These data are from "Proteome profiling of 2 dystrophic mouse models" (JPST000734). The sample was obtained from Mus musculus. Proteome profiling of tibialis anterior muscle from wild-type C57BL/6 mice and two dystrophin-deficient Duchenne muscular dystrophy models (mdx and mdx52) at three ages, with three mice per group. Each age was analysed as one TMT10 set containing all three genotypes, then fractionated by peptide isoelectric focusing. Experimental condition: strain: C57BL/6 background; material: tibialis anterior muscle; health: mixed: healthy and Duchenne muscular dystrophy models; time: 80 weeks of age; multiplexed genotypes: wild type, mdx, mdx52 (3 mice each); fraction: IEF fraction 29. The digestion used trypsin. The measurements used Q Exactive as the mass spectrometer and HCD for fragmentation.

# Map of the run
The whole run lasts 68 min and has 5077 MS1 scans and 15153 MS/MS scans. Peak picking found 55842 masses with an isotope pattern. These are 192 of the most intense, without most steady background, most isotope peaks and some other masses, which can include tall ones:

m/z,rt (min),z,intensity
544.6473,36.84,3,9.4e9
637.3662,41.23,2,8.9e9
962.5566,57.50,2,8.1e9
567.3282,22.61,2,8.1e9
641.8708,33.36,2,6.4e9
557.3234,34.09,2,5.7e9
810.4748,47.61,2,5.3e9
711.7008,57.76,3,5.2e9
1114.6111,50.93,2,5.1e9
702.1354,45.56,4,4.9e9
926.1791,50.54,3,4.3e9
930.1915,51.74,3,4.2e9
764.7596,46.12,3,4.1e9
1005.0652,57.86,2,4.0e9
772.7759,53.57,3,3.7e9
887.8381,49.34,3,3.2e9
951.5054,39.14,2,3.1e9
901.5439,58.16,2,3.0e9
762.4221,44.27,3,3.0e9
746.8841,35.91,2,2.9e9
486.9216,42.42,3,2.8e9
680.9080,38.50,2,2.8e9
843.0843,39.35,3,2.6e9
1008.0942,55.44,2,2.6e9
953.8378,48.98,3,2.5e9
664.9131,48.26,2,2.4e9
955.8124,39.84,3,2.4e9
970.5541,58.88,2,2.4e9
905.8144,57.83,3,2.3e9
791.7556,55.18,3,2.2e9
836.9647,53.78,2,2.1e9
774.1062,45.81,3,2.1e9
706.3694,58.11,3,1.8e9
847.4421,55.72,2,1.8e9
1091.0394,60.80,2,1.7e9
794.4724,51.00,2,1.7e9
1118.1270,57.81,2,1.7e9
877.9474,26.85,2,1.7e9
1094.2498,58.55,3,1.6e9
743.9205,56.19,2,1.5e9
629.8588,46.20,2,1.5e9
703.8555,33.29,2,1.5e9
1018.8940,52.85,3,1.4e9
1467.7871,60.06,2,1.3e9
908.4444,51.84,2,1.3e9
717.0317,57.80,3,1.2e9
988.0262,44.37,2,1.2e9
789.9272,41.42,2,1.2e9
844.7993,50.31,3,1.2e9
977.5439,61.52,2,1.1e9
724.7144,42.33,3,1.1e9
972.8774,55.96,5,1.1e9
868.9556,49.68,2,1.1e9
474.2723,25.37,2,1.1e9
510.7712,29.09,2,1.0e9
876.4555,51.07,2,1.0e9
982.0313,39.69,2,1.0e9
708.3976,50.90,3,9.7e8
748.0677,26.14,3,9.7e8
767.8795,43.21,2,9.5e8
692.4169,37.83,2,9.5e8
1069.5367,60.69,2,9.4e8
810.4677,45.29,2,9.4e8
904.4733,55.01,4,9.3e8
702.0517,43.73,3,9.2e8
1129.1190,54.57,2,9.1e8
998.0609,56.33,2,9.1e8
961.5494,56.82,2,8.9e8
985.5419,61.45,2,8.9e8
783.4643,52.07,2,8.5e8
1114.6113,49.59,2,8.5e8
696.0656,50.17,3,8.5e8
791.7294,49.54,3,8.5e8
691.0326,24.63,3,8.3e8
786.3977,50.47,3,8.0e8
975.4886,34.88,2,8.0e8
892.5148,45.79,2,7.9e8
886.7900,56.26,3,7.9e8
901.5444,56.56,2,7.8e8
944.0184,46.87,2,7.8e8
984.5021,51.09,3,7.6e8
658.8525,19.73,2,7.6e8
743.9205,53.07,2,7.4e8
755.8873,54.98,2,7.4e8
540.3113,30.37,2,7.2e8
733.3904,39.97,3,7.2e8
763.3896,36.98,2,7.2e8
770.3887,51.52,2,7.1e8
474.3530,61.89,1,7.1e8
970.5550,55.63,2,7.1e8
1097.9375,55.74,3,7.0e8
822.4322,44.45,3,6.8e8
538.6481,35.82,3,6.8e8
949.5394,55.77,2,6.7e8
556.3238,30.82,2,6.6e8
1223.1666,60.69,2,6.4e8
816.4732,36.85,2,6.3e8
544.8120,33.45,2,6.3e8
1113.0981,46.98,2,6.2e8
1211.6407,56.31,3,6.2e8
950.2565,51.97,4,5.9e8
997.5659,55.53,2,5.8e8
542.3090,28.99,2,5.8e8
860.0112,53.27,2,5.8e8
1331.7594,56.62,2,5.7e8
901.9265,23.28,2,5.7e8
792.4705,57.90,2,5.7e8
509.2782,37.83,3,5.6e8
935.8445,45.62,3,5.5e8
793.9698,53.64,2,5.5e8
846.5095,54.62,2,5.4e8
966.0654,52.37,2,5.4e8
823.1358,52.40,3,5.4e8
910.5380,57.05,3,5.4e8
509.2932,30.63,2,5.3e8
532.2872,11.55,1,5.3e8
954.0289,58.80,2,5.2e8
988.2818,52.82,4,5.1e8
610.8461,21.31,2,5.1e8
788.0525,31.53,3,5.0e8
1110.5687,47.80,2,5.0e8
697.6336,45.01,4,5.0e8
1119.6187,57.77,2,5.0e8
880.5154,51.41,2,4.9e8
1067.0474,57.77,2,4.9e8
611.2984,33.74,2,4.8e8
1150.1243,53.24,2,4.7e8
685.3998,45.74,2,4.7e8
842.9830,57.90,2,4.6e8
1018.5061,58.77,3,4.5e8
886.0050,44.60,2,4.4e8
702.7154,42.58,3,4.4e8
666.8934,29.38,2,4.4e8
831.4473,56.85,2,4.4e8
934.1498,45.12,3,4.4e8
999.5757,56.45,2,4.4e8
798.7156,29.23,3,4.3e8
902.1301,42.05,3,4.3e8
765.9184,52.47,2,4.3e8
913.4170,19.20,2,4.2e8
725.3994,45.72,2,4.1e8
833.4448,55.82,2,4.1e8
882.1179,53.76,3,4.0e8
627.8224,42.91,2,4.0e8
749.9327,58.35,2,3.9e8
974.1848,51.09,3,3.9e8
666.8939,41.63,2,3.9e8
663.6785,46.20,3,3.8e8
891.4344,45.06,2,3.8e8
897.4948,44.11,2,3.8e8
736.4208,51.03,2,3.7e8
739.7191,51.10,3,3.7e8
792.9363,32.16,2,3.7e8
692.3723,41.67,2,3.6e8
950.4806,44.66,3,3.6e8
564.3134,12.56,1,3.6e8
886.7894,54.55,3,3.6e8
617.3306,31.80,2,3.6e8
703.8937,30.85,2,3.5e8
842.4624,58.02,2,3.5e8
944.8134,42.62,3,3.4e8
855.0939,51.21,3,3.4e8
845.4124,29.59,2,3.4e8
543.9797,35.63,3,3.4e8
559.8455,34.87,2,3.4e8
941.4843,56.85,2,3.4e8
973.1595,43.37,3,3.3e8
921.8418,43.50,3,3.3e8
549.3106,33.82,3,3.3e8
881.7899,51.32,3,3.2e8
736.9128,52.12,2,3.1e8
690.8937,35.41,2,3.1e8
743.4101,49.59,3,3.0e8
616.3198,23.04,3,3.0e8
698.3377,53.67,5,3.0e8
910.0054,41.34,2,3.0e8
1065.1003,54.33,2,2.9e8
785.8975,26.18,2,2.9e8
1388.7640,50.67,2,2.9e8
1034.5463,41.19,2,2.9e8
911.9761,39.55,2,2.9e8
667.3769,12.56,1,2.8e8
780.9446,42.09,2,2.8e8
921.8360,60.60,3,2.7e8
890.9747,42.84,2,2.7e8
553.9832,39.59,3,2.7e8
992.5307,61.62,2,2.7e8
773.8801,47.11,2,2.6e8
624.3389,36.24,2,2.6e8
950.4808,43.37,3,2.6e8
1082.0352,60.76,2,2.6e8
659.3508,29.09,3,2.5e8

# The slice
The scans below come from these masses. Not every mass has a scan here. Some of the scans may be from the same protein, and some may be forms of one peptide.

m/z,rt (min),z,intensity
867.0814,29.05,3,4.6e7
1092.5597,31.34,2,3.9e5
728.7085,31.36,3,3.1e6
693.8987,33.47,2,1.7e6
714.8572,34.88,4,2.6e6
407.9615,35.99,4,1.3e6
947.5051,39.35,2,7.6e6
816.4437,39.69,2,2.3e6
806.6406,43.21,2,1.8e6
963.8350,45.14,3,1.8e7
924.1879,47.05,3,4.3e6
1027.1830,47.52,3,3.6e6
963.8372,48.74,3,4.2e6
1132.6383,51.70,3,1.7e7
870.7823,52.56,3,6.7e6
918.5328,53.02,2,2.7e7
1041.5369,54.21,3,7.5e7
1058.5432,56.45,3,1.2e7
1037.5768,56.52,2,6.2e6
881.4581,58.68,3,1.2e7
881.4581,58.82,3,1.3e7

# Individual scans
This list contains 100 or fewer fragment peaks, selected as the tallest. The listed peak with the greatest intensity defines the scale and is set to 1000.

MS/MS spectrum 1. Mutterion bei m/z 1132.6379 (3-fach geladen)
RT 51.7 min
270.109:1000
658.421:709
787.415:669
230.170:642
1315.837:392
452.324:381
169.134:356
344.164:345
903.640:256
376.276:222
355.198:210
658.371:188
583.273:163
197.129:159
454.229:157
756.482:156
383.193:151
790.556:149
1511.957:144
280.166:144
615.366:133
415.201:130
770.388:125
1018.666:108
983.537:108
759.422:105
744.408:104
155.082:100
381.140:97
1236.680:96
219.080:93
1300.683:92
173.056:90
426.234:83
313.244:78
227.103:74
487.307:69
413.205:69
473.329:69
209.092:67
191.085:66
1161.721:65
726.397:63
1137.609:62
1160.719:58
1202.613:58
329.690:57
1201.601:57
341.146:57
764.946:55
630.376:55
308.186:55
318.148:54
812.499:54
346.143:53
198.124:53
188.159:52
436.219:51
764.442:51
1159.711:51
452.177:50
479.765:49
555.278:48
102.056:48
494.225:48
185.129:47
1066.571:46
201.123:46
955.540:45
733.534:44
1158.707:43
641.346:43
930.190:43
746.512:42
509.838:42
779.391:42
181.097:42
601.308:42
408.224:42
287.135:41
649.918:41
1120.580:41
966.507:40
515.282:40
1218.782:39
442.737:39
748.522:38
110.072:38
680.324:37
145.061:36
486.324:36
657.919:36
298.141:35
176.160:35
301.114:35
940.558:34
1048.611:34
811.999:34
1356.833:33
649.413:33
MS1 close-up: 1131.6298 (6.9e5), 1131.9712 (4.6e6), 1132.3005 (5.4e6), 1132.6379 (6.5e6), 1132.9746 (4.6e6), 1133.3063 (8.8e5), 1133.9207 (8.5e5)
Suggested sequence: (tmt)-QQASAITK(tmt)EIHGHDVDGMDLGK(tmt)K(tmt) via the M+1 peak - leaning
Explained peaks:
102.056,E immonium
110.072,H immonium
230.170,intact tag
376.276,y(1)
452.324,y(4) 2+
509.838,y(5) 2+
733.534,y(2)
759.422,y(10)-H2O 2+
790.556,y(3)
903.640,y(4)
1018.666,y(5)

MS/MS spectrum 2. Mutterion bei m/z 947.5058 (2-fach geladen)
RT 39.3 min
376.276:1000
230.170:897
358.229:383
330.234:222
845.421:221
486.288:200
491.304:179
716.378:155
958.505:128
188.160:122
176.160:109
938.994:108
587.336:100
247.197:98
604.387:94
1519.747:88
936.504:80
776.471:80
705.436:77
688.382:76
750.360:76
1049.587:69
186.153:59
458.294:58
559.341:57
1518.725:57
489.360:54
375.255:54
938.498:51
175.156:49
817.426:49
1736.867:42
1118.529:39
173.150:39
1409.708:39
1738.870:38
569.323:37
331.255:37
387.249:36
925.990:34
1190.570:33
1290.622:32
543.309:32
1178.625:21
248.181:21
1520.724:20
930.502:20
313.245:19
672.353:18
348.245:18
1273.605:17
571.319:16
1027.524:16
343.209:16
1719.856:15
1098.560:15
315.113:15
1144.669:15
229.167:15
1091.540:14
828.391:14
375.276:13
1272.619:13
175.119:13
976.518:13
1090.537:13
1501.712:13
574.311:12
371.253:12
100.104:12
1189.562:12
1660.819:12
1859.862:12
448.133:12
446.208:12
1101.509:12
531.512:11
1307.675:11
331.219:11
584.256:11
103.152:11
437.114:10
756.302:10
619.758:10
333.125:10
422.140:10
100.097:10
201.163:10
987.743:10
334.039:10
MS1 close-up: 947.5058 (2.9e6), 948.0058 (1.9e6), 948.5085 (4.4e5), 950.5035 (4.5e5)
Suggested sequence: (tmt)-QQTEELC(cam)ATIDK(tmt) - confident
Explained peaks:
230.170,intact tag
315.113,int(C(cam)AT-H2O)
330.234,a(1)
333.125,int(C(cam)AT)
358.229,b(1)
376.276,y(1)
446.208,int(LC(cam)AT)
458.294,a(2)
486.288,b(2)
491.304,y(2)
559.341,a(3)
569.323,b(3)-H2O
587.336,b(3)
604.387,y(3)
688.382,a(4)
705.436,y(4)
716.378,b(4)
776.471,y(5)
817.426,a(5)
828.391,b(5)-NH3
845.421,b(5)
936.504,y(6)
938.498,prec-H2O 2+
938.994,prec-NH3 2+
958.505,b(6)
1049.587,y(7)
1090.537,a(7)
1091.540,a(7) M+1
1101.509,b(7)-NH3
1118.529,b(7)
1178.625,y(8)
1189.562,b(8)
1272.619,b(9)-H2O
1273.605,b(9)-NH3
1290.622,b(9)
1307.675,y(9)
1501.712,b(11)-NH3
1518.725,b(11)
1519.747,y(11)-NH3

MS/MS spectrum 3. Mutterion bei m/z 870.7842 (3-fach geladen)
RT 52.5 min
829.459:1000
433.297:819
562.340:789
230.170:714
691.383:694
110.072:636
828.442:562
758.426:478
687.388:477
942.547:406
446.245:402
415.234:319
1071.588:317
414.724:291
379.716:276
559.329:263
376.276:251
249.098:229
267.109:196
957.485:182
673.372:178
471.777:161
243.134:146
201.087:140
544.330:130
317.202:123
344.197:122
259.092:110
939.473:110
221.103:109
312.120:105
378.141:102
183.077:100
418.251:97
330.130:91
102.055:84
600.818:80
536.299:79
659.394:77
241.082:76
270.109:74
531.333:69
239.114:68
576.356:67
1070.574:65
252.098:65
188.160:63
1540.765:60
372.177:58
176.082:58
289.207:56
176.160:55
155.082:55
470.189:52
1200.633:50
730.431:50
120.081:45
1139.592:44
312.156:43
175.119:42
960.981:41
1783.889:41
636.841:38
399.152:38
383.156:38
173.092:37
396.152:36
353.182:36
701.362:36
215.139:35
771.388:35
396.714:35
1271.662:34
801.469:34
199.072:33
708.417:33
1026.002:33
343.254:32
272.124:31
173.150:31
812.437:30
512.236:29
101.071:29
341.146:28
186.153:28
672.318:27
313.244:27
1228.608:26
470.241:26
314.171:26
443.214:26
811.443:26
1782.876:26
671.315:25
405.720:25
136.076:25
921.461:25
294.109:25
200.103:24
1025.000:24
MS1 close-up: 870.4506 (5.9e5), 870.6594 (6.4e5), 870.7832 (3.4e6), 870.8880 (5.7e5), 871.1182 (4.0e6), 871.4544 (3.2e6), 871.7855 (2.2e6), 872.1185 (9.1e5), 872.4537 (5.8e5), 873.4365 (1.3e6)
Suggested sequence: (tmt)-SELQAALEEAEAS(-h2o)LEHEEGK(tmt) - leaning or (tmt)-SELQAALEEAE(-h2o)ASLEHEEGK(tmt) - doubtful
Explained peaks, taking the likeliest candidate:
101.071,Q immonium
102.055,E immonium
110.072,H immonium
173.092,int(EA-CO)
183.077,int(EA-H2O)
200.103,int(QA)
201.087,int(EA)
215.139,int(EL-CO)
230.170,intact tag
239.114,int(EH-CO)
241.082,int(EE-H2O)
243.134,int(EL)
249.098,int(EH-H2O)
252.098,int(EAS(-h2o)-H2O)
259.092,int(EE)
267.109,int(EH)
270.109,int(EAS(-h2o))
272.124,int(AEA)
289.207,a(1)
312.120,int(EEA-H2O)
312.156,int(S(-h2o)LE)
314.171,int(ALE)
317.202,b(1)
330.130,int(EEA)
341.146,int(AEAS(-h2o))
372.177,int(LEE)
376.276,y(1)
378.141,int(EHE-H2O)
396.152,int(EHE)
405.720,y(5)-H2O 2+
414.724,y(5) 2+
418.251,a(2)
433.297,y(2)
443.214,int(ALEE)
446.245,b(2)
470.241,y(6)-H2O 2+
531.333,a(3)
544.330,y(3)-H2O
559.329,b(3)
562.340,y(3)
659.394,a(4)
673.372,y(4)-H2O
687.388,b(4)
691.383,y(4)
730.431,a(5)
758.426,b(5)
801.469,a(6)
812.437,b(6)-NH3
828.442,y(5)
829.459,b(6)
939.473,y(6)-H2O
942.547,b(7)
957.485,y(6)
1025.000,b(17) 2+
1070.574,y(7)
1071.588,b(8)
1139.592,y(8)
1200.633,b(9)
1271.662,b(10)
1540.765,b(13)

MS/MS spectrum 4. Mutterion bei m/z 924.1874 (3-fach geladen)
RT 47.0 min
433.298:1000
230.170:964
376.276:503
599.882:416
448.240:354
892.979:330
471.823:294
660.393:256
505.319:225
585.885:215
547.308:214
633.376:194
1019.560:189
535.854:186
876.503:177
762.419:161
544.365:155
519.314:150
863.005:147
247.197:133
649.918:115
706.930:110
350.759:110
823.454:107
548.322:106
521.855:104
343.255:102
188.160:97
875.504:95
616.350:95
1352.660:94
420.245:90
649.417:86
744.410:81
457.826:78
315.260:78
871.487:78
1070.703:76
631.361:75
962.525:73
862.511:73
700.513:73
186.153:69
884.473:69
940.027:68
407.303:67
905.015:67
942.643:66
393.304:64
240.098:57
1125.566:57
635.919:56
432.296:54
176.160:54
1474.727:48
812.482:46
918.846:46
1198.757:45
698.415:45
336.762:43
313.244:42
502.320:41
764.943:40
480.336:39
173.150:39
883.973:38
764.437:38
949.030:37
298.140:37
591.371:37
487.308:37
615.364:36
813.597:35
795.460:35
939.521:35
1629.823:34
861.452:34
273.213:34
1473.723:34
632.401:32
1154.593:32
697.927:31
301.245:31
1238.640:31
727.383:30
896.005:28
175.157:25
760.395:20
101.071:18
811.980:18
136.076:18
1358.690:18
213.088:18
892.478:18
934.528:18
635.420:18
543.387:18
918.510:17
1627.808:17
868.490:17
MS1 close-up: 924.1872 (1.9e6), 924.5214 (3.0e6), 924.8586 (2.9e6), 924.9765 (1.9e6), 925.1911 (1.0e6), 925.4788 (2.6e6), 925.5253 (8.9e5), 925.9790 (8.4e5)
Suggested sequence: (tmt)-IK(tmt)LEQQVDD(-h2o)LEGSLEQEK(tmt) - leaning or (tmt)-IK(tmt)LEQQVD(-h2o)DLEGSLEQEK(tmt) - doubtful or (tmt)-IK(tmt)LEQQVDDLE(-h2o)GSLEQEK(tmt) - doubtful
Explained peaks, taking the likeliest candidate:
101.071,Q immonium
230.170,intact tag
315.260,a(1)
343.255,b(1)
350.759,b(2) 2+
376.276,y(1)
407.303,b(3) 2+
471.823,b(4) 2+
487.308,y(2)-H2O
505.319,y(2)
535.854,b(5) 2+
591.371,b(6)-NH3 2+
599.882,b(6) 2+
615.364,y(3)-H2O
616.350,y(3)-NH3
633.376,y(3)
649.417,b(7) 2+
649.918,b(7) 2+ M+1
697.927,b(8)-H2O 2+
698.415,b(8)-NH3 2+
700.513,b(2)
706.930,b(8) 2+
744.410,y(4)-H2O
762.419,y(4)
811.980,b(10) 2+
813.597,b(3)
875.504,y(5)
876.503,b(11) 2+
896.005,b(12)-H2O 2+
905.015,b(12) 2+
918.510,prec-NH3 3+
918.846,prec-NH3 3+ M+1
939.521,b(13)-H2O 2+
940.027,b(13)-H2O 2+ M+1
942.643,b(4)
1019.560,y(7)
1070.703,b(5)
1198.757,b(6)
1358.690,y(10)
1473.723,y(11)
1474.727,y(11) M+1

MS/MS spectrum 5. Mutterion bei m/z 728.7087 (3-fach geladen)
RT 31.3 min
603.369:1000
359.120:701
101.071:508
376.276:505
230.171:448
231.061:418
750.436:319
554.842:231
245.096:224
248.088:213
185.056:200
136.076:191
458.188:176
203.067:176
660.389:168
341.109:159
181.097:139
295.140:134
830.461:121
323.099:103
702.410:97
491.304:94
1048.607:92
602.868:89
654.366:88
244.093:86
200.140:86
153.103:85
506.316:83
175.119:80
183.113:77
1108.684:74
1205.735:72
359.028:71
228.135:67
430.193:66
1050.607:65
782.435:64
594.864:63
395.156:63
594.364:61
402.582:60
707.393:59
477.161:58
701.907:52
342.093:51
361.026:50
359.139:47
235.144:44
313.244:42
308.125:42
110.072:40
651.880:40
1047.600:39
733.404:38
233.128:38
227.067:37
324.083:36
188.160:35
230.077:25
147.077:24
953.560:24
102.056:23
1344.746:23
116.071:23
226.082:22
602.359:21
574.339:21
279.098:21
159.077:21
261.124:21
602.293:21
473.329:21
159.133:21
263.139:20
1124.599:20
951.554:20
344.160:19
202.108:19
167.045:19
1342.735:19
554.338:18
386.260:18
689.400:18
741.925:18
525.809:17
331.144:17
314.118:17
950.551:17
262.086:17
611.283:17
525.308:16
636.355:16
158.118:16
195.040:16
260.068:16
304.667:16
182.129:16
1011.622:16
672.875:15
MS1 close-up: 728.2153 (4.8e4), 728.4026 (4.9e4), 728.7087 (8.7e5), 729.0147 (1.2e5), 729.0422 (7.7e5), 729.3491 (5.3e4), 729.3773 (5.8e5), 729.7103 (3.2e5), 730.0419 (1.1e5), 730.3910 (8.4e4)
Suggested sequence: DDQVYPM(ox)NPPK(tmt)YDK(tmt) - fairly confident or DDQVYP(ox)MNPPK(tmt)YDK(tmt) - doubtful
Explained peaks, taking the likeliest candidate:
101.071,Q immonium
136.076,Y immonium
200.140,int(QV-CO)
203.067,a(2)
228.135,int(QV)
230.171,intact tag
231.061,b(2)
233.128,int(YP-CO)
235.144,int(VY-CO)
244.093,int(DQ)
245.096,int(PM(ox))
261.124,int(YP)
262.086,int(M(ox)N)
263.139,int(VY)
279.098,int(YD)
341.109,b(3)-H2O
342.093,b(3)-NH3
359.120,b(3)
359.139,int(PM(ox)N)
376.276,y(1)
430.193,a(4)
458.188,b(4)
491.304,y(2)
506.316,y(4) 2+
554.842,y(5) 2+
594.364,y(6)-H2O 2+
594.864,y(6)-H2O 2+ M+1
603.369,y(6) 2+
636.355,y(3)-H2O
651.880,y(7)-NH3 2+
654.366,y(3)
660.389,y(7) 2+
733.404,int(PK(tmt)YD)
750.436,y(9)-CH4SO 2+
782.435,y(9) 2+
830.461,int(PPK(tmt)YD)
1011.622,y(4)
1108.684,y(5)
1205.735,y(6)

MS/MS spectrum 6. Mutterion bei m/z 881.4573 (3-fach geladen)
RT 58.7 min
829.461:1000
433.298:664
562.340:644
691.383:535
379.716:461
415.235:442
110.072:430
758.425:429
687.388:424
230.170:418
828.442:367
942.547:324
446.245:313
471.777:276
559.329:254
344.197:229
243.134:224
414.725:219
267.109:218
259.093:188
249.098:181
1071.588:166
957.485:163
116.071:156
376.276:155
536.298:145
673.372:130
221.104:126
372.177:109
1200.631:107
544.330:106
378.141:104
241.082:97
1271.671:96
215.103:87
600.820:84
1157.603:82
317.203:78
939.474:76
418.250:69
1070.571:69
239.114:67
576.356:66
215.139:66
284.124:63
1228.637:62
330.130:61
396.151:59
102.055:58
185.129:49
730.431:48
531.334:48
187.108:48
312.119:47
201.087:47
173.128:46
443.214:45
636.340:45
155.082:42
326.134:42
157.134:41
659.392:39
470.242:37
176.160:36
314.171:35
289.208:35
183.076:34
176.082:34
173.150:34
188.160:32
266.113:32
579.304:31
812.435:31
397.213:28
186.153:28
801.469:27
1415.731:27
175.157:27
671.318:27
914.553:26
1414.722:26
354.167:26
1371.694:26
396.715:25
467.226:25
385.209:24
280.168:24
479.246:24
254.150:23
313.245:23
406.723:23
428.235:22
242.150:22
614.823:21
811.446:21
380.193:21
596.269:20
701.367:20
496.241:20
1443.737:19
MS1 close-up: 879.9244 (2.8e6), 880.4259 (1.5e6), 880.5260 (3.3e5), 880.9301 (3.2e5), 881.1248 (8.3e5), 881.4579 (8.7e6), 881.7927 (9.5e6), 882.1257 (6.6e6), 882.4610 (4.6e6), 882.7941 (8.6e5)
Suggested sequence: (tmt)-SELQAALEEAE(me)ASLEHEEGK(tmt) - fairly confident
Explained peaks:
102.055,E immonium
110.072,H immonium
157.134,int(AL-CO)
183.076,int(EA-H2O)
185.129,int(AL)
187.108,int(AE(me)-CO)
201.087,int(EA)
215.103,int(AE(me))
215.139,int(EL-CO)
230.170,intact tag
239.114,int(EH-CO)
241.082,int(EE-H2O)
242.150,int(LQ)
243.134,int(EL)
249.098,int(EH-H2O)
259.093,int(EE)
267.109,int(EH)
289.208,a(1)
312.119,int(EEA-H2O)
314.171,int(ALE)
317.203,b(1)
330.130,int(EEA)
354.167,int(LEE-H2O)
372.177,int(LEE)
376.276,y(1)
378.141,int(EHE-H2O)
380.193,int(LEH)
385.209,int(AALE)
396.151,int(EHE)
414.725,y(5) 2+
418.250,a(2)
428.235,b(2)-H2O
433.298,y(2)
443.214,int(ALEE)
446.245,b(2)
467.226,int(SLEH)
470.242,y(6)-H2O 2+
479.246,y(6) 2+
531.334,a(3)
544.330,y(3)-H2O
559.329,b(3)
562.340,y(3)
579.304,y(8) 2+
614.823,y(9) 2+
659.392,a(4)
673.372,y(4)-H2O
687.388,b(4)
691.383,y(4)
730.431,a(5)
758.425,b(5)
801.469,a(6)
811.446,b(6)-H2O
812.435,b(6)-NH3
828.442,y(5)
829.461,b(6)
914.553,a(7)
939.474,y(6)-H2O
942.547,b(7)
957.485,y(6)
1070.571,y(7)
1071.588,b(8)
1157.603,y(8)
1200.631,b(9)
1228.637,y(9)
1271.671,b(10)
1371.694,y(10)
1414.722,b(11)
1415.731,b(11) M+1

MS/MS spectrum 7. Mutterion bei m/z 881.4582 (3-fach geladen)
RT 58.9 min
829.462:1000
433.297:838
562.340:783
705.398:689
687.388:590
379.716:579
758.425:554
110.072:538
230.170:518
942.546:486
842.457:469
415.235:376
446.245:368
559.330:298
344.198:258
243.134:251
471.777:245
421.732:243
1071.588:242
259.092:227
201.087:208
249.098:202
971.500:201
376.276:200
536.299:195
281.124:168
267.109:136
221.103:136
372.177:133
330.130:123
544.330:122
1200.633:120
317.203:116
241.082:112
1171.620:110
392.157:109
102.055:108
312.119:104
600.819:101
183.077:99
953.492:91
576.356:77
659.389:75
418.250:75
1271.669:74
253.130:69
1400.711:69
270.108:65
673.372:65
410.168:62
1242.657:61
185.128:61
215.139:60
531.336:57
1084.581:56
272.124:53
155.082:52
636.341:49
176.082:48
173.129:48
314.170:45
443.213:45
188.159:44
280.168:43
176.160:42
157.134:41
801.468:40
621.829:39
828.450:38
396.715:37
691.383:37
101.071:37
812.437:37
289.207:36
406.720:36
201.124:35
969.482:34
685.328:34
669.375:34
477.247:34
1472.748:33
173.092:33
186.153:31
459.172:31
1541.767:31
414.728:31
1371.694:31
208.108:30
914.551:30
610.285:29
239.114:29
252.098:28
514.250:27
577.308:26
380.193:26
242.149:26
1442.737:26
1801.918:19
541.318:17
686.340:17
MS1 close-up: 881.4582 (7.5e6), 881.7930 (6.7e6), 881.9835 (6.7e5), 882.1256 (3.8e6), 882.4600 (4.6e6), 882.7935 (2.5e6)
Same precursor as scan 6 and at about the same time. A modification may sit on another residue here, which would move the fragments between the two sites. Shared peaks include that scan's b(7), b(8), b(9), b(10), y(1), y(2), y(3) and y(10).
Suggested sequence: (tmt)-SELQAALEEAEASLEHE(me)EGK(tmt) - fairly confident
Explained peaks:
101.071,Q immonium
102.055,E immonium
110.072,H immonium
157.134,int(AL-CO)
173.092,int(EA-CO)
173.129,int(SL-CO)
183.077,int(EA-H2O)
185.128,int(AL)
201.087,int(EA)
201.124,int(SL)
215.139,int(EL-CO)
230.170,intact tag
239.114,int(EH-CO)
241.082,int(EE-H2O)
242.149,int(LQ)
243.134,int(EL)
249.098,int(EH-H2O)
253.130,int(HE(me)-CO)
259.092,int(EE)
267.109,int(EH)
272.124,int(AEA)
281.124,int(HE(me))
289.207,a(1)
312.119,int(EEA-H2O)
314.170,int(ALE)
317.203,b(1)
330.130,int(EEA)
344.198,y(4)-H2O 2+
372.177,int(LEE)
376.276,y(1)
380.193,int(LEH)
392.157,int(EHE(me)-H2O)
410.168,int(EHE(me))
418.250,a(2)
421.732,y(5) 2+
433.297,y(2)
443.213,int(ALEE)
446.245,b(2)
459.172,int(EEAE)
477.247,y(6)-H2O 2+
531.336,a(3)
541.318,b(3)-H2O
544.330,y(3)-H2O
559.330,b(3)
562.340,y(3)
577.308,y(8)-H2O 2+
621.829,y(9) 2+
659.389,a(4)
669.375,b(4)-H2O
687.388,b(4)
705.398,y(4)
758.425,b(5)
801.468,a(6)
812.437,b(6)-NH3
829.462,b(6)
842.457,y(5)
914.551,a(7)
942.546,b(7)
953.492,y(6)-H2O
969.482,b(16) 2+
971.500,y(6)
1071.588,b(8)
1084.581,y(7)
1171.620,y(8)
1200.633,b(9)
1242.657,y(9)
1271.669,b(10)
1371.694,y(10)
1400.711,b(11)
1442.737,y(11)
1541.767,b(13)-NH3

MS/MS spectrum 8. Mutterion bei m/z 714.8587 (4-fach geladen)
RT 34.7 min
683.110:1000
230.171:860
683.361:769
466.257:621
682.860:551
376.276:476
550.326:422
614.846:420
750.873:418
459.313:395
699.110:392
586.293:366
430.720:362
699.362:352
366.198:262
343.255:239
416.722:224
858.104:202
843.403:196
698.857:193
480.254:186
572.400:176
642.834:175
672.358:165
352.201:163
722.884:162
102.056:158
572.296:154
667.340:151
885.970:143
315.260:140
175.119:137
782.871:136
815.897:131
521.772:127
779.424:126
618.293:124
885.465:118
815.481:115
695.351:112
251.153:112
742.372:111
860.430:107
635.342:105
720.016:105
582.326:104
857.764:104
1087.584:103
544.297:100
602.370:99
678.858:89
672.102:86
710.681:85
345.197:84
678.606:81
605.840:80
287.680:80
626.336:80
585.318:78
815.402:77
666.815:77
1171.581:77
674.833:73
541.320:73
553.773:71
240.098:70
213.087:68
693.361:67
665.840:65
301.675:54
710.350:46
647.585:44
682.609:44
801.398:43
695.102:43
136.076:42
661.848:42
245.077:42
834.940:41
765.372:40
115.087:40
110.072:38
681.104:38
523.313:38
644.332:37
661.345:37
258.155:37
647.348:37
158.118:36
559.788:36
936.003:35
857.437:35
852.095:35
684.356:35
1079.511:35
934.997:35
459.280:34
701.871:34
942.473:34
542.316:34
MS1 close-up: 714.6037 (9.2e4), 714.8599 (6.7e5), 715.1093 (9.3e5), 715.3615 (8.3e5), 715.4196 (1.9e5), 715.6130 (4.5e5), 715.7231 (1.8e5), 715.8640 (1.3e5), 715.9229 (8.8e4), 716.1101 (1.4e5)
Suggested sequence: (tmt)-DRTEEVM(ox)ELTDEQRNELM(ox)K(tmt) - confident
Explained peaks:
102.056,E immonium
230.171,intact tag
251.153,b(2) 2+
301.675,b(3) 2+
345.197,b(1)
366.198,b(4) 2+
376.276,y(1)
430.720,b(5) 2+
459.313,y(2)-CH4SO
480.254,b(6) 2+
523.313,y(2)
550.326,y(7)-CH4SO 2+
553.773,b(7) 2+
572.400,y(3)-CH4SO
582.326,y(7) 2+
585.318,b(3)-NH3
618.293,b(8) 2+
674.833,b(9) 2+
695.351,y(9)-H2O 2+
698.857,prec-CH4SO 4+
699.110,prec-CH4SO 4+ M+1
699.362,prec-CH4SO 4+ M+2
710.350,prec-H2O 4+
782.871,b(11) 2+
815.481,y(5)-CH4SO
843.403,b(5)-NH3
860.430,b(5)
942.473,b(6)-NH3
1171.581,b(8)-CH4SO

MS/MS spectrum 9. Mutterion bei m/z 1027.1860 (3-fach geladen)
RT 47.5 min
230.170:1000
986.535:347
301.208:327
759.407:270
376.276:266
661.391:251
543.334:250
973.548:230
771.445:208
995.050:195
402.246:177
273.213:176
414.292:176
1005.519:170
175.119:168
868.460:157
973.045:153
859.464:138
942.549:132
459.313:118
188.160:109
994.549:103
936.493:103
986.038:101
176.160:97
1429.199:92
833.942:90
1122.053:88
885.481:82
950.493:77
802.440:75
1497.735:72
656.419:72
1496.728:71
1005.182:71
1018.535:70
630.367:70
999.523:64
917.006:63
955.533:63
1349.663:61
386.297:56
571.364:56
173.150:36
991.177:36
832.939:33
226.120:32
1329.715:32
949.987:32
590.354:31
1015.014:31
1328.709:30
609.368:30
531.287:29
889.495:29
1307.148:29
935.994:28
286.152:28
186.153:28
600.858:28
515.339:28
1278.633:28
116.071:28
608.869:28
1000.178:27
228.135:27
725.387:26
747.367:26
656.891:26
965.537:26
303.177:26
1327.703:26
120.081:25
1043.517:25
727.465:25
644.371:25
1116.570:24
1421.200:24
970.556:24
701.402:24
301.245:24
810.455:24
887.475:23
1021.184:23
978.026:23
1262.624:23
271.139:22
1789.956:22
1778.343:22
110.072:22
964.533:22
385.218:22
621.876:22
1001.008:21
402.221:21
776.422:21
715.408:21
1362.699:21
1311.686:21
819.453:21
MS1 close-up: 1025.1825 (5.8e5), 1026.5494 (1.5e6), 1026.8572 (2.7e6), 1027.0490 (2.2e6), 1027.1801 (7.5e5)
Suggested sequence: (tmt)-AIEIDNK(tmt)C(cam)DFAYETM(ox)GTIEVQR via the M+2 peak - confident
Explained peaks:
120.081,F immonium
175.119,y(1)
230.170,intact tag
273.213,a(1)
286.152,y(2)-NH3
301.208,b(1)
303.177,y(2)
385.218,y(3)-NH3
386.297,a(2)
402.246,y(3)
414.292,b(2)
515.339,a(3)
531.287,y(4)
543.334,b(3)
621.876,b(7) 2+
644.371,y(5)
656.419,b(4)
747.367,int(DNK(tmt)C(cam))
759.407,b(9) 2+
771.445,b(5)
802.440,y(7)
832.939,b(10) 2+
868.460,b(11) 2+
885.481,b(6)
949.987,b(12) 2+
950.493,b(12) 2+ M+1
1005.182,prec-CH4SO 3+
1005.519,prec-CH4SO 3+ M+1
1278.633,y(11)-CH4SO
1349.663,y(12)-CH4SO
1496.728,y(13)-CH4SO
1497.735,y(13)-CH4SO M+1

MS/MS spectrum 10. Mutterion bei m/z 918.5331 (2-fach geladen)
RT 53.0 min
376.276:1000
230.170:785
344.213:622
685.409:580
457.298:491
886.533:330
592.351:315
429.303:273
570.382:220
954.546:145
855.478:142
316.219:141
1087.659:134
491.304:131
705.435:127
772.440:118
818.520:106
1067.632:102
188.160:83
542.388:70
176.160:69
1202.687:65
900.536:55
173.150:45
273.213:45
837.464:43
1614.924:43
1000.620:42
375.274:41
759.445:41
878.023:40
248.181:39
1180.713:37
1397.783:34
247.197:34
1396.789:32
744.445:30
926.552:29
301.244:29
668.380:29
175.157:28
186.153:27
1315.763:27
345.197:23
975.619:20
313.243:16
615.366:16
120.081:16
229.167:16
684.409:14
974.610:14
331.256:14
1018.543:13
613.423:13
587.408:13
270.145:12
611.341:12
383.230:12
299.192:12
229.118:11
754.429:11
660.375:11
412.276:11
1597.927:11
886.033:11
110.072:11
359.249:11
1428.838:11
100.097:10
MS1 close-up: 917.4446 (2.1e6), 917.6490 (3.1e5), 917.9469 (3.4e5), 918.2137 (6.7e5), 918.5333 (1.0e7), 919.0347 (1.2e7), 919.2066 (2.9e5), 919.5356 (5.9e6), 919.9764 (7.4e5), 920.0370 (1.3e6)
Suggested sequence: (tmt)-NLLDSM(ox)VLITDK(tmt) - confident
Explained peaks:
229.118,int(LD)
230.170,intact tag
316.219,a(1)
344.213,b(1)
359.249,y(1)-NH3
376.276,y(1)
429.303,a(2)
457.298,b(2)
491.304,y(2)
542.388,a(3)
570.382,b(3)
592.351,y(3)
668.380,b(4)-NH3
685.409,b(4)
705.435,y(4)
744.445,a(5)
754.429,b(5)-H2O
772.440,b(5)
818.520,y(5)
855.478,b(6)-CH4SO
886.533,prec-CH4SO 2+
954.546,b(7)-CH4SO
1000.620,y(7)-CH4SO
1018.543,b(7)
1067.632,b(8)-CH4SO
1087.659,y(8)-CH4SO
1180.713,b(9)-CH4SO
1202.687,y(9)-CH4SO
1315.763,y(10)-CH4SO
1396.789,b(11)-CH4SO
1397.783,b(11)-CH4SO M+1

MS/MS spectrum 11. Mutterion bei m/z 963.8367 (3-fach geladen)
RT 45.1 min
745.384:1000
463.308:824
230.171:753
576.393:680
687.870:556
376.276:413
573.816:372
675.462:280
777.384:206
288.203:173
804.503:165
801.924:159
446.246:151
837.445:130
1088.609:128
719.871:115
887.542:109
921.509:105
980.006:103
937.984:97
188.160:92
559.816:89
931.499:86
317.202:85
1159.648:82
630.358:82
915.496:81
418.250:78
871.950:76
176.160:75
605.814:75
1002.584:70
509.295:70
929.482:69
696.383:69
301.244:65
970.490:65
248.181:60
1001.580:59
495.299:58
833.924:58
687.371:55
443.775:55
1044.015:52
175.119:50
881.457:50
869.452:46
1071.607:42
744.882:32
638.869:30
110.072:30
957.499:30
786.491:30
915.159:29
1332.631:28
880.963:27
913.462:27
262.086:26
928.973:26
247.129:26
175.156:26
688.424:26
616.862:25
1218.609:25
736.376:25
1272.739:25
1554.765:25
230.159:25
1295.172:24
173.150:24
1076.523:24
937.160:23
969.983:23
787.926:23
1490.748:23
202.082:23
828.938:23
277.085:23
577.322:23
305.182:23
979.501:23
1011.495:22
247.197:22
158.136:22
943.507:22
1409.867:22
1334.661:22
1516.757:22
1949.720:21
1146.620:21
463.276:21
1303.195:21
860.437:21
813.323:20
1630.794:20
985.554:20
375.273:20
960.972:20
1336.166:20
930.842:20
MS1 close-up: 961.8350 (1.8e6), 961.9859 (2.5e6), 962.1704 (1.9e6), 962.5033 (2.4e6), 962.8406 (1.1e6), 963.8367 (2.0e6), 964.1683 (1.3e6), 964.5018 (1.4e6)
Suggested sequence: (tmt)-SEMK(tmt)M(ox)EIDDLASNM(ox)EVISK(tmt) - leaning or (tmt)-SEM(ox)K(tmt)MEIDDLASNM(ox)EVISK(tmt) - doubtful
Explained peaks, taking the likeliest candidate:
230.171,intact tag
317.202,b(1)
376.276,y(1)
418.250,a(2)
446.246,b(2)
463.308,y(2)
576.393,y(3)
605.814,b(6) 2+
675.462,y(4)
719.871,b(8) 2+
777.384,b(9) 2+
786.491,y(5)-H2O
804.503,y(5)
833.924,b(10) 2+
860.437,b(11)-H2O 2+
869.452,b(11) 2+
887.542,y(6)-CH4SO
960.972,b(13)-H2O 2+
969.983,b(13) 2+
1001.580,y(7)-CH4SO
1002.584,y(7)-CH4SO M+1
1088.609,y(8)-CH4SO
1146.620,b(6)-CH4SO
1159.648,y(9)-CH4SO
1272.739,y(10)-CH4SO

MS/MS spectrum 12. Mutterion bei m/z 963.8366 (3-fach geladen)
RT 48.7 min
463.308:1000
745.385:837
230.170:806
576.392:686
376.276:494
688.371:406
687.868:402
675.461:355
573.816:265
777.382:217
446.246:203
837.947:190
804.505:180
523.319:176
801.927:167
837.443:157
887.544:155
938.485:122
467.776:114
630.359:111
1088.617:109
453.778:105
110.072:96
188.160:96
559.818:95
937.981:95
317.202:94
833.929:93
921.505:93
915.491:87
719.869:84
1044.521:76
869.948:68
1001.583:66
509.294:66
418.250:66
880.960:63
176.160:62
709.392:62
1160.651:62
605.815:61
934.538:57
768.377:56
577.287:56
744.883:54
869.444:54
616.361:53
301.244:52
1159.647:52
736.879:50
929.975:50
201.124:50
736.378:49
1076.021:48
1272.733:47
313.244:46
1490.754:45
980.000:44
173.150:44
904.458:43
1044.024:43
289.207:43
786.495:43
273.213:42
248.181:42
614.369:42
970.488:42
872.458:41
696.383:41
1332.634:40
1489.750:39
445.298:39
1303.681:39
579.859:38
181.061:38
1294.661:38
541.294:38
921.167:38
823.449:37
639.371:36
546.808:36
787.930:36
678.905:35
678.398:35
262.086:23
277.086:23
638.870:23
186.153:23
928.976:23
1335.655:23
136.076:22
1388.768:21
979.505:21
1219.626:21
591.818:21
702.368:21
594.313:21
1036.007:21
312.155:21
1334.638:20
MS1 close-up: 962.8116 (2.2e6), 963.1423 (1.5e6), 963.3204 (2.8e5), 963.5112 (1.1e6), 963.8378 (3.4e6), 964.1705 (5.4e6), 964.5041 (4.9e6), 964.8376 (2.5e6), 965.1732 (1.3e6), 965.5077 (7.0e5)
Suggested sequence: (tmt)-SEMK(tmt)M(ox)EIDDLASNM(ox)EVISK(tmt) - confident
Explained peaks:
230.170,intact tag
289.207,a(1)
317.202,b(1)
376.276,y(1)
418.250,a(2)
445.298,y(2)-H2O
446.246,b(2)
463.308,y(2)
467.776,b(4) 2+
541.294,b(5) 2+
576.392,y(3)
577.287,b(3)
605.815,b(6) 2+
675.461,y(4)
719.869,b(8) 2+
768.377,b(9)-H2O 2+
777.382,b(9) 2+
786.495,y(5)-H2O
804.505,y(5)
833.929,b(10) 2+
869.444,b(11) 2+
869.948,b(11) 2+ M+1
887.544,y(6)-CH4SO
934.538,b(4)
1001.583,y(7)-CH4SO
1088.617,y(8)-CH4SO
1159.647,y(9)-CH4SO
1160.651,y(9)-CH4SO M+1
1272.733,y(10)-CH4SO

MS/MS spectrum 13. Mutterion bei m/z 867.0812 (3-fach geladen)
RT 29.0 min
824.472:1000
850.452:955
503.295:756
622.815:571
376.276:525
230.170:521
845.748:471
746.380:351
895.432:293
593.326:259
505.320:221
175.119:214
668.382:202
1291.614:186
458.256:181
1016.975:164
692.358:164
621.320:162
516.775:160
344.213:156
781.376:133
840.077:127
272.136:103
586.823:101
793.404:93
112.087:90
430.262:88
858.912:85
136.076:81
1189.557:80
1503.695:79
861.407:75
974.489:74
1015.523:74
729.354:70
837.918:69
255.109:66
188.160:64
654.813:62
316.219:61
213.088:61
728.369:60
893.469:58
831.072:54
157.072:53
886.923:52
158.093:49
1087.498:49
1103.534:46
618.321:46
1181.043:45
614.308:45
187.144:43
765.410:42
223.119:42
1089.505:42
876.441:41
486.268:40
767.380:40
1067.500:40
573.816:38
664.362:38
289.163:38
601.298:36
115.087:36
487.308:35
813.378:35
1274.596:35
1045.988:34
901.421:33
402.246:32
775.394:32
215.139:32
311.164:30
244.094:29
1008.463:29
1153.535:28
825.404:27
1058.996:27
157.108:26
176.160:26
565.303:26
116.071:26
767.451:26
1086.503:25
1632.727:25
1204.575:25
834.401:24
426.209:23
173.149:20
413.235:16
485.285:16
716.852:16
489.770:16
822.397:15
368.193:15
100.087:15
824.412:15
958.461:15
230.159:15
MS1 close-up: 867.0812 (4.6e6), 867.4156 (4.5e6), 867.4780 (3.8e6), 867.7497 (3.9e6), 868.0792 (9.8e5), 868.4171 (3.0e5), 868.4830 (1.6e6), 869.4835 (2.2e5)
Suggested sequence: (tmt)-NNYATM(ox)RPDSTEIDQDTINR - confident
Explained peaks:
112.087,R-NH3 immonium
136.076,Y immonium
157.108,y(1)-H2O
158.093,y(1)-NH3
175.119,y(1)
230.170,intact tag
272.136,y(2)-NH3
289.163,y(2)
316.219,a(1)
344.213,b(1)
402.246,y(3)
430.262,a(2)
458.256,b(2)
485.285,y(4)-H2O
486.268,y(4)-NH3
503.295,y(4)
593.326,a(3)
601.298,y(5)-NH3
618.321,y(5)
621.320,b(3)
654.813,b(9) 2+
664.362,a(4)
692.358,b(4)
728.369,y(6)-H2O
729.354,y(6)-NH3
746.380,y(6)
765.410,a(5)
775.394,b(5)-H2O
793.404,b(5)
813.378,b(12) 2+
845.748,prec-CH4SO 3+
861.407,y(7)
876.441,b(6)-CH4SO
974.489,y(8)
1086.503,y(9)-NH3
1103.534,y(9)
1204.575,y(10)
1274.596,y(11)-NH3
1291.614,y(11)
1503.695,y(13)

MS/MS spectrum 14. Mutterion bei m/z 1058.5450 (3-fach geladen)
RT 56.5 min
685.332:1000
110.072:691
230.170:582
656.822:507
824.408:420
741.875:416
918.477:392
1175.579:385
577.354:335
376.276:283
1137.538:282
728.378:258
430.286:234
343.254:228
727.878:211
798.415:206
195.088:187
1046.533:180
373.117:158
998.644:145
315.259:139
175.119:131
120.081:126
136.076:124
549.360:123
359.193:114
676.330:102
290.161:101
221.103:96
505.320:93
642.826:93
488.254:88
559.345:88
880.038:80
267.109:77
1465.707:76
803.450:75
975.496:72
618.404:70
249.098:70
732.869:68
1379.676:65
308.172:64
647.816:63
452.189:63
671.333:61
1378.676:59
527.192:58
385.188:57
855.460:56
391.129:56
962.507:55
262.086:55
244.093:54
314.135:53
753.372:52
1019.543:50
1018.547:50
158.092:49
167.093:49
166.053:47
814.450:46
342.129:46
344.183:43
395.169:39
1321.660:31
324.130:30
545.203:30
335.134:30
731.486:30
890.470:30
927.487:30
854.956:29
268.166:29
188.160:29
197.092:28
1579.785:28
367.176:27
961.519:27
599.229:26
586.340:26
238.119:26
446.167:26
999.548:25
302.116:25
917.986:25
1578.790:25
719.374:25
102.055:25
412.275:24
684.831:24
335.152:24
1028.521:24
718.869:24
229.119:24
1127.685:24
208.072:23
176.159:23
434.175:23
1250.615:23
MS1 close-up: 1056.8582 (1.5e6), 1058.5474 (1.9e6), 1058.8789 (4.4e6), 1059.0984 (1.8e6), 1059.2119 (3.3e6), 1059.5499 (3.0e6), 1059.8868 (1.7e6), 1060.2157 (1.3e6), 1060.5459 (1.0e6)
Suggested sequence: (tmt)-LSFPEDGAEHGLLLSGALPTDAGVYVC(cam)R - confident
Explained peaks:
102.055,E immonium
110.072,H immonium
120.081,F immonium
136.076,Y immonium
158.092,y(1)-NH3
167.093,int(HG-CO)
175.119,y(1)
195.088,int(HG)
230.170,intact tag
244.093,int(DGA)
249.098,int(EH-H2O)
267.109,int(EH)
308.172,int(HGL)
314.135,int(PTD)
315.259,a(1)
324.130,int(EHG)
335.152,y(2)
342.129,int(PED)
343.254,b(1)
395.169,int(GAEH)
412.275,b(2)-H2O
430.286,b(2)
549.360,a(3)
559.345,b(3)-H2O
577.354,b(3)
599.229,int(PEDGAE)
647.816,b(10)-H2O 2+
656.822,b(10) 2+
676.330,b(11)-H2O 2+
685.332,b(11) 2+
732.869,b(12)-H2O 2+
741.875,b(12) 2+
753.372,y(6)
798.415,b(13) 2+
803.450,b(5)
824.408,y(7)
854.956,b(14) 2+
855.460,b(14) 2+ M+1
917.986,b(16)-H2O 2+
918.477,b(6)
962.507,b(17) 2+
975.496,b(7)
1018.547,a(8)
1019.543,a(8) M+1
1028.521,b(8)-H2O
1046.533,b(8)
1137.538,y(10)
1175.579,b(9)
1250.615,y(11)
1321.660,y(12)
1378.676,y(13)
1379.676,y(13) M+1
1465.707,y(14)
1578.790,y(15)
1579.785,y(15) M+1

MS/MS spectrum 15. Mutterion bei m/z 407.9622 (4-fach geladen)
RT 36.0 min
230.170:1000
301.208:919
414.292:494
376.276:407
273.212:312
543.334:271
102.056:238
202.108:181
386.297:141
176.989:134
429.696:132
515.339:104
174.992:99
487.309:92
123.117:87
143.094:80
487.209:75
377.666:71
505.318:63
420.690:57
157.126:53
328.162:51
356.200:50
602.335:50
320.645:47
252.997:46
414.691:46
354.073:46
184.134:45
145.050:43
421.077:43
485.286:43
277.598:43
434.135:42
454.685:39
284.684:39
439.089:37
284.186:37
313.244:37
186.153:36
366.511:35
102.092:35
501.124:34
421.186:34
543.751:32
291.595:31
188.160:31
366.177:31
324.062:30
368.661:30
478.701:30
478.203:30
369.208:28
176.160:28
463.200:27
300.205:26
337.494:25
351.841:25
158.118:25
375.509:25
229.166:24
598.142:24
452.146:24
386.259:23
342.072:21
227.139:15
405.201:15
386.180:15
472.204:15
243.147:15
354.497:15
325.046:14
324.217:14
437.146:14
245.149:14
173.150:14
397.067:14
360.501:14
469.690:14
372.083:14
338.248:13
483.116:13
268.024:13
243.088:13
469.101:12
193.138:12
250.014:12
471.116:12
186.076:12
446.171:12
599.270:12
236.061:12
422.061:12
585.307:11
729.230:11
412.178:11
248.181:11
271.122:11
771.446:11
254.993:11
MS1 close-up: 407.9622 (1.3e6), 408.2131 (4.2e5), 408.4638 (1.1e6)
Suggested sequence: (tmt)-ALELDSNNEK(tmt) with a calcium ion in place of two protons (+37.947 Da); the site is not settled - fairly confident
Explained peaks:
102.056,E immonium
230.170,intact tag
273.212,a(1)
301.208,b(1)
320.645,y(3)-NH3 2+
376.276,y(1)
377.666,y(4)-NH3 2+
386.180,y(4) 2+
386.297,a(2)
414.292,b(2)
420.690,y(5)-H2O 2+
421.186,y(5)-NH3 2+
429.696,y(5) 2+
478.203,y(6)-H2O 2+
478.701,y(6)-NH3 2+
483.116,int(SNNE(ca))
487.209,y(6) 2+
515.339,a(3)
543.334,b(3)
543.751,y(7) 2+
599.270,y(8)-H2O 2+
771.446,b(5)

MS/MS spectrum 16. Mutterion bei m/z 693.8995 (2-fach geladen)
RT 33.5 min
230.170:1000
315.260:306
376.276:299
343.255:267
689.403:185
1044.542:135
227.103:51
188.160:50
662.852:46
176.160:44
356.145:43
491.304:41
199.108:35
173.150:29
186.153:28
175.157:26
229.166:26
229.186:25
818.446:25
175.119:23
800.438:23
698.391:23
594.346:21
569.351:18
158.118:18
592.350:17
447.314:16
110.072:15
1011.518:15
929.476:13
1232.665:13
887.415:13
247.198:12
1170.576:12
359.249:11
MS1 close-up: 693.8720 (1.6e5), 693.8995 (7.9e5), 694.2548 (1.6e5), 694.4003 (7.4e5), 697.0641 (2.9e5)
Suggested sequence: (tmt)-IPEEPTDK(tmt) - confident
Explained peaks:
199.108,int(PT)
227.103,int(PE)
230.170,intact tag
315.260,a(1)
343.255,b(1)
356.145,int(PEE)
359.249,y(1)-NH3
376.276,y(1)
491.304,y(2)
569.351,b(3)
592.350,y(3)
689.403,y(4)
698.391,b(4)
800.438,y(5)-H2O
818.446,y(5)
929.476,y(6)-H2O
1011.518,b(7)
1044.542,y(7)

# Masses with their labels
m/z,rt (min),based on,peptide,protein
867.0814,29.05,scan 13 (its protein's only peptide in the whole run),(tmt)-NNYATM(ox)RPDSTEIDQDTINR,Col6a2 (rests on one peptide)
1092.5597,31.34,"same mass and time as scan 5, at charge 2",DDQVYPM(ox)NPPK(tmt)YDK(tmt) (site uncertain),Myh1
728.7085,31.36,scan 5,DDQVYPM(ox)NPPK(tmt)YDK(tmt) (site uncertain),Myh1
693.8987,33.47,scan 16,(tmt)-IPEEPTDK(tmt),Mlip
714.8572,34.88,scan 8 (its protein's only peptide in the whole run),(tmt)-DRTEEVM(ox)ELTDEQRNELM(ox)K(tmt),Usp47 (rests on one peptide)
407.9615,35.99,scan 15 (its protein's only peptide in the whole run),(tmt)-ALELDSNNEK(tmt) + a calcium ion in place of two protons (+37.947 Da) (site open),Fkbp4 (rests on one peptide)
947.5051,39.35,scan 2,(tmt)-QQTEELC(cam)ATIDK(tmt),Mlip
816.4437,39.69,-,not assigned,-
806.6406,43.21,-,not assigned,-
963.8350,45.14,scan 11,(tmt)-SEMK(tmt)M(ox)EIDDLASNM(ox)EVISK(tmt) (site uncertain),Myh1
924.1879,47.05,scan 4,(tmt)-IK(tmt)LEQQVDD(-h2o)LEGSLEQEK(tmt) (site uncertain),Myh1 (or a close relative)
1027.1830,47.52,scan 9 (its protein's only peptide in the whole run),(tmt)-AIEIDNK(tmt)C(cam)DFAYETM(ox)GTIEVQR via the M+2 peak,Tomm70 (rests on one peptide)
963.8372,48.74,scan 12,(tmt)-SEMK(tmt)M(ox)EIDDLASNM(ox)EVISK(tmt),Myh1
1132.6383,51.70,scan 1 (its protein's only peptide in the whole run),(tmt)-QQASAITK(tmt)EIHGHDVDGMDLGK(tmt)K(tmt) via the M+1 peak (uncertain),"Myoz2, if the peptide is right (rests on one peptide)"
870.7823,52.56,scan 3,(tmt)-SELQAALEEAEAS(-h2o)LEHEEGK(tmt) (site uncertain),Myh1
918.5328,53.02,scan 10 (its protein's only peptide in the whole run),(tmt)-NLLDSM(ox)VLITDK(tmt),Gpc1 (rests on one peptide)
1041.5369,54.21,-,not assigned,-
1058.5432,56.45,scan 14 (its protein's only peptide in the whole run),(tmt)-LSFPEDGAEHGLLLSGALPTDAGVYVC(cam)R,Obsl1 (rests on one peptide)
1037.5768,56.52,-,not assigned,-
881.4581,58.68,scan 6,(tmt)-SELQAALEEAE(me)ASLEHEEGK(tmt),Myh1
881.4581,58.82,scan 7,(tmt)-SELQAALEEAEASLEHE(me)EGK(tmt),Myh1

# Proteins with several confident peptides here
- Scans 2 and 16: 2 peptides of Muscular LMNA-interacting protein (Mlip, Q5FW52). These scans cover residues 53-60 and 768-779 of its 967 residues.
- Scans 3, 4, 5, 6, 7, 11 and 12: 4 peptides of Myosin-1 (Myh1, Q5SX40). These scans cover residues 74-87, 1032-1049, 1229-1247 and 1545-1564 of its 1942 residues. 1 of the peptides could also come from a close relative.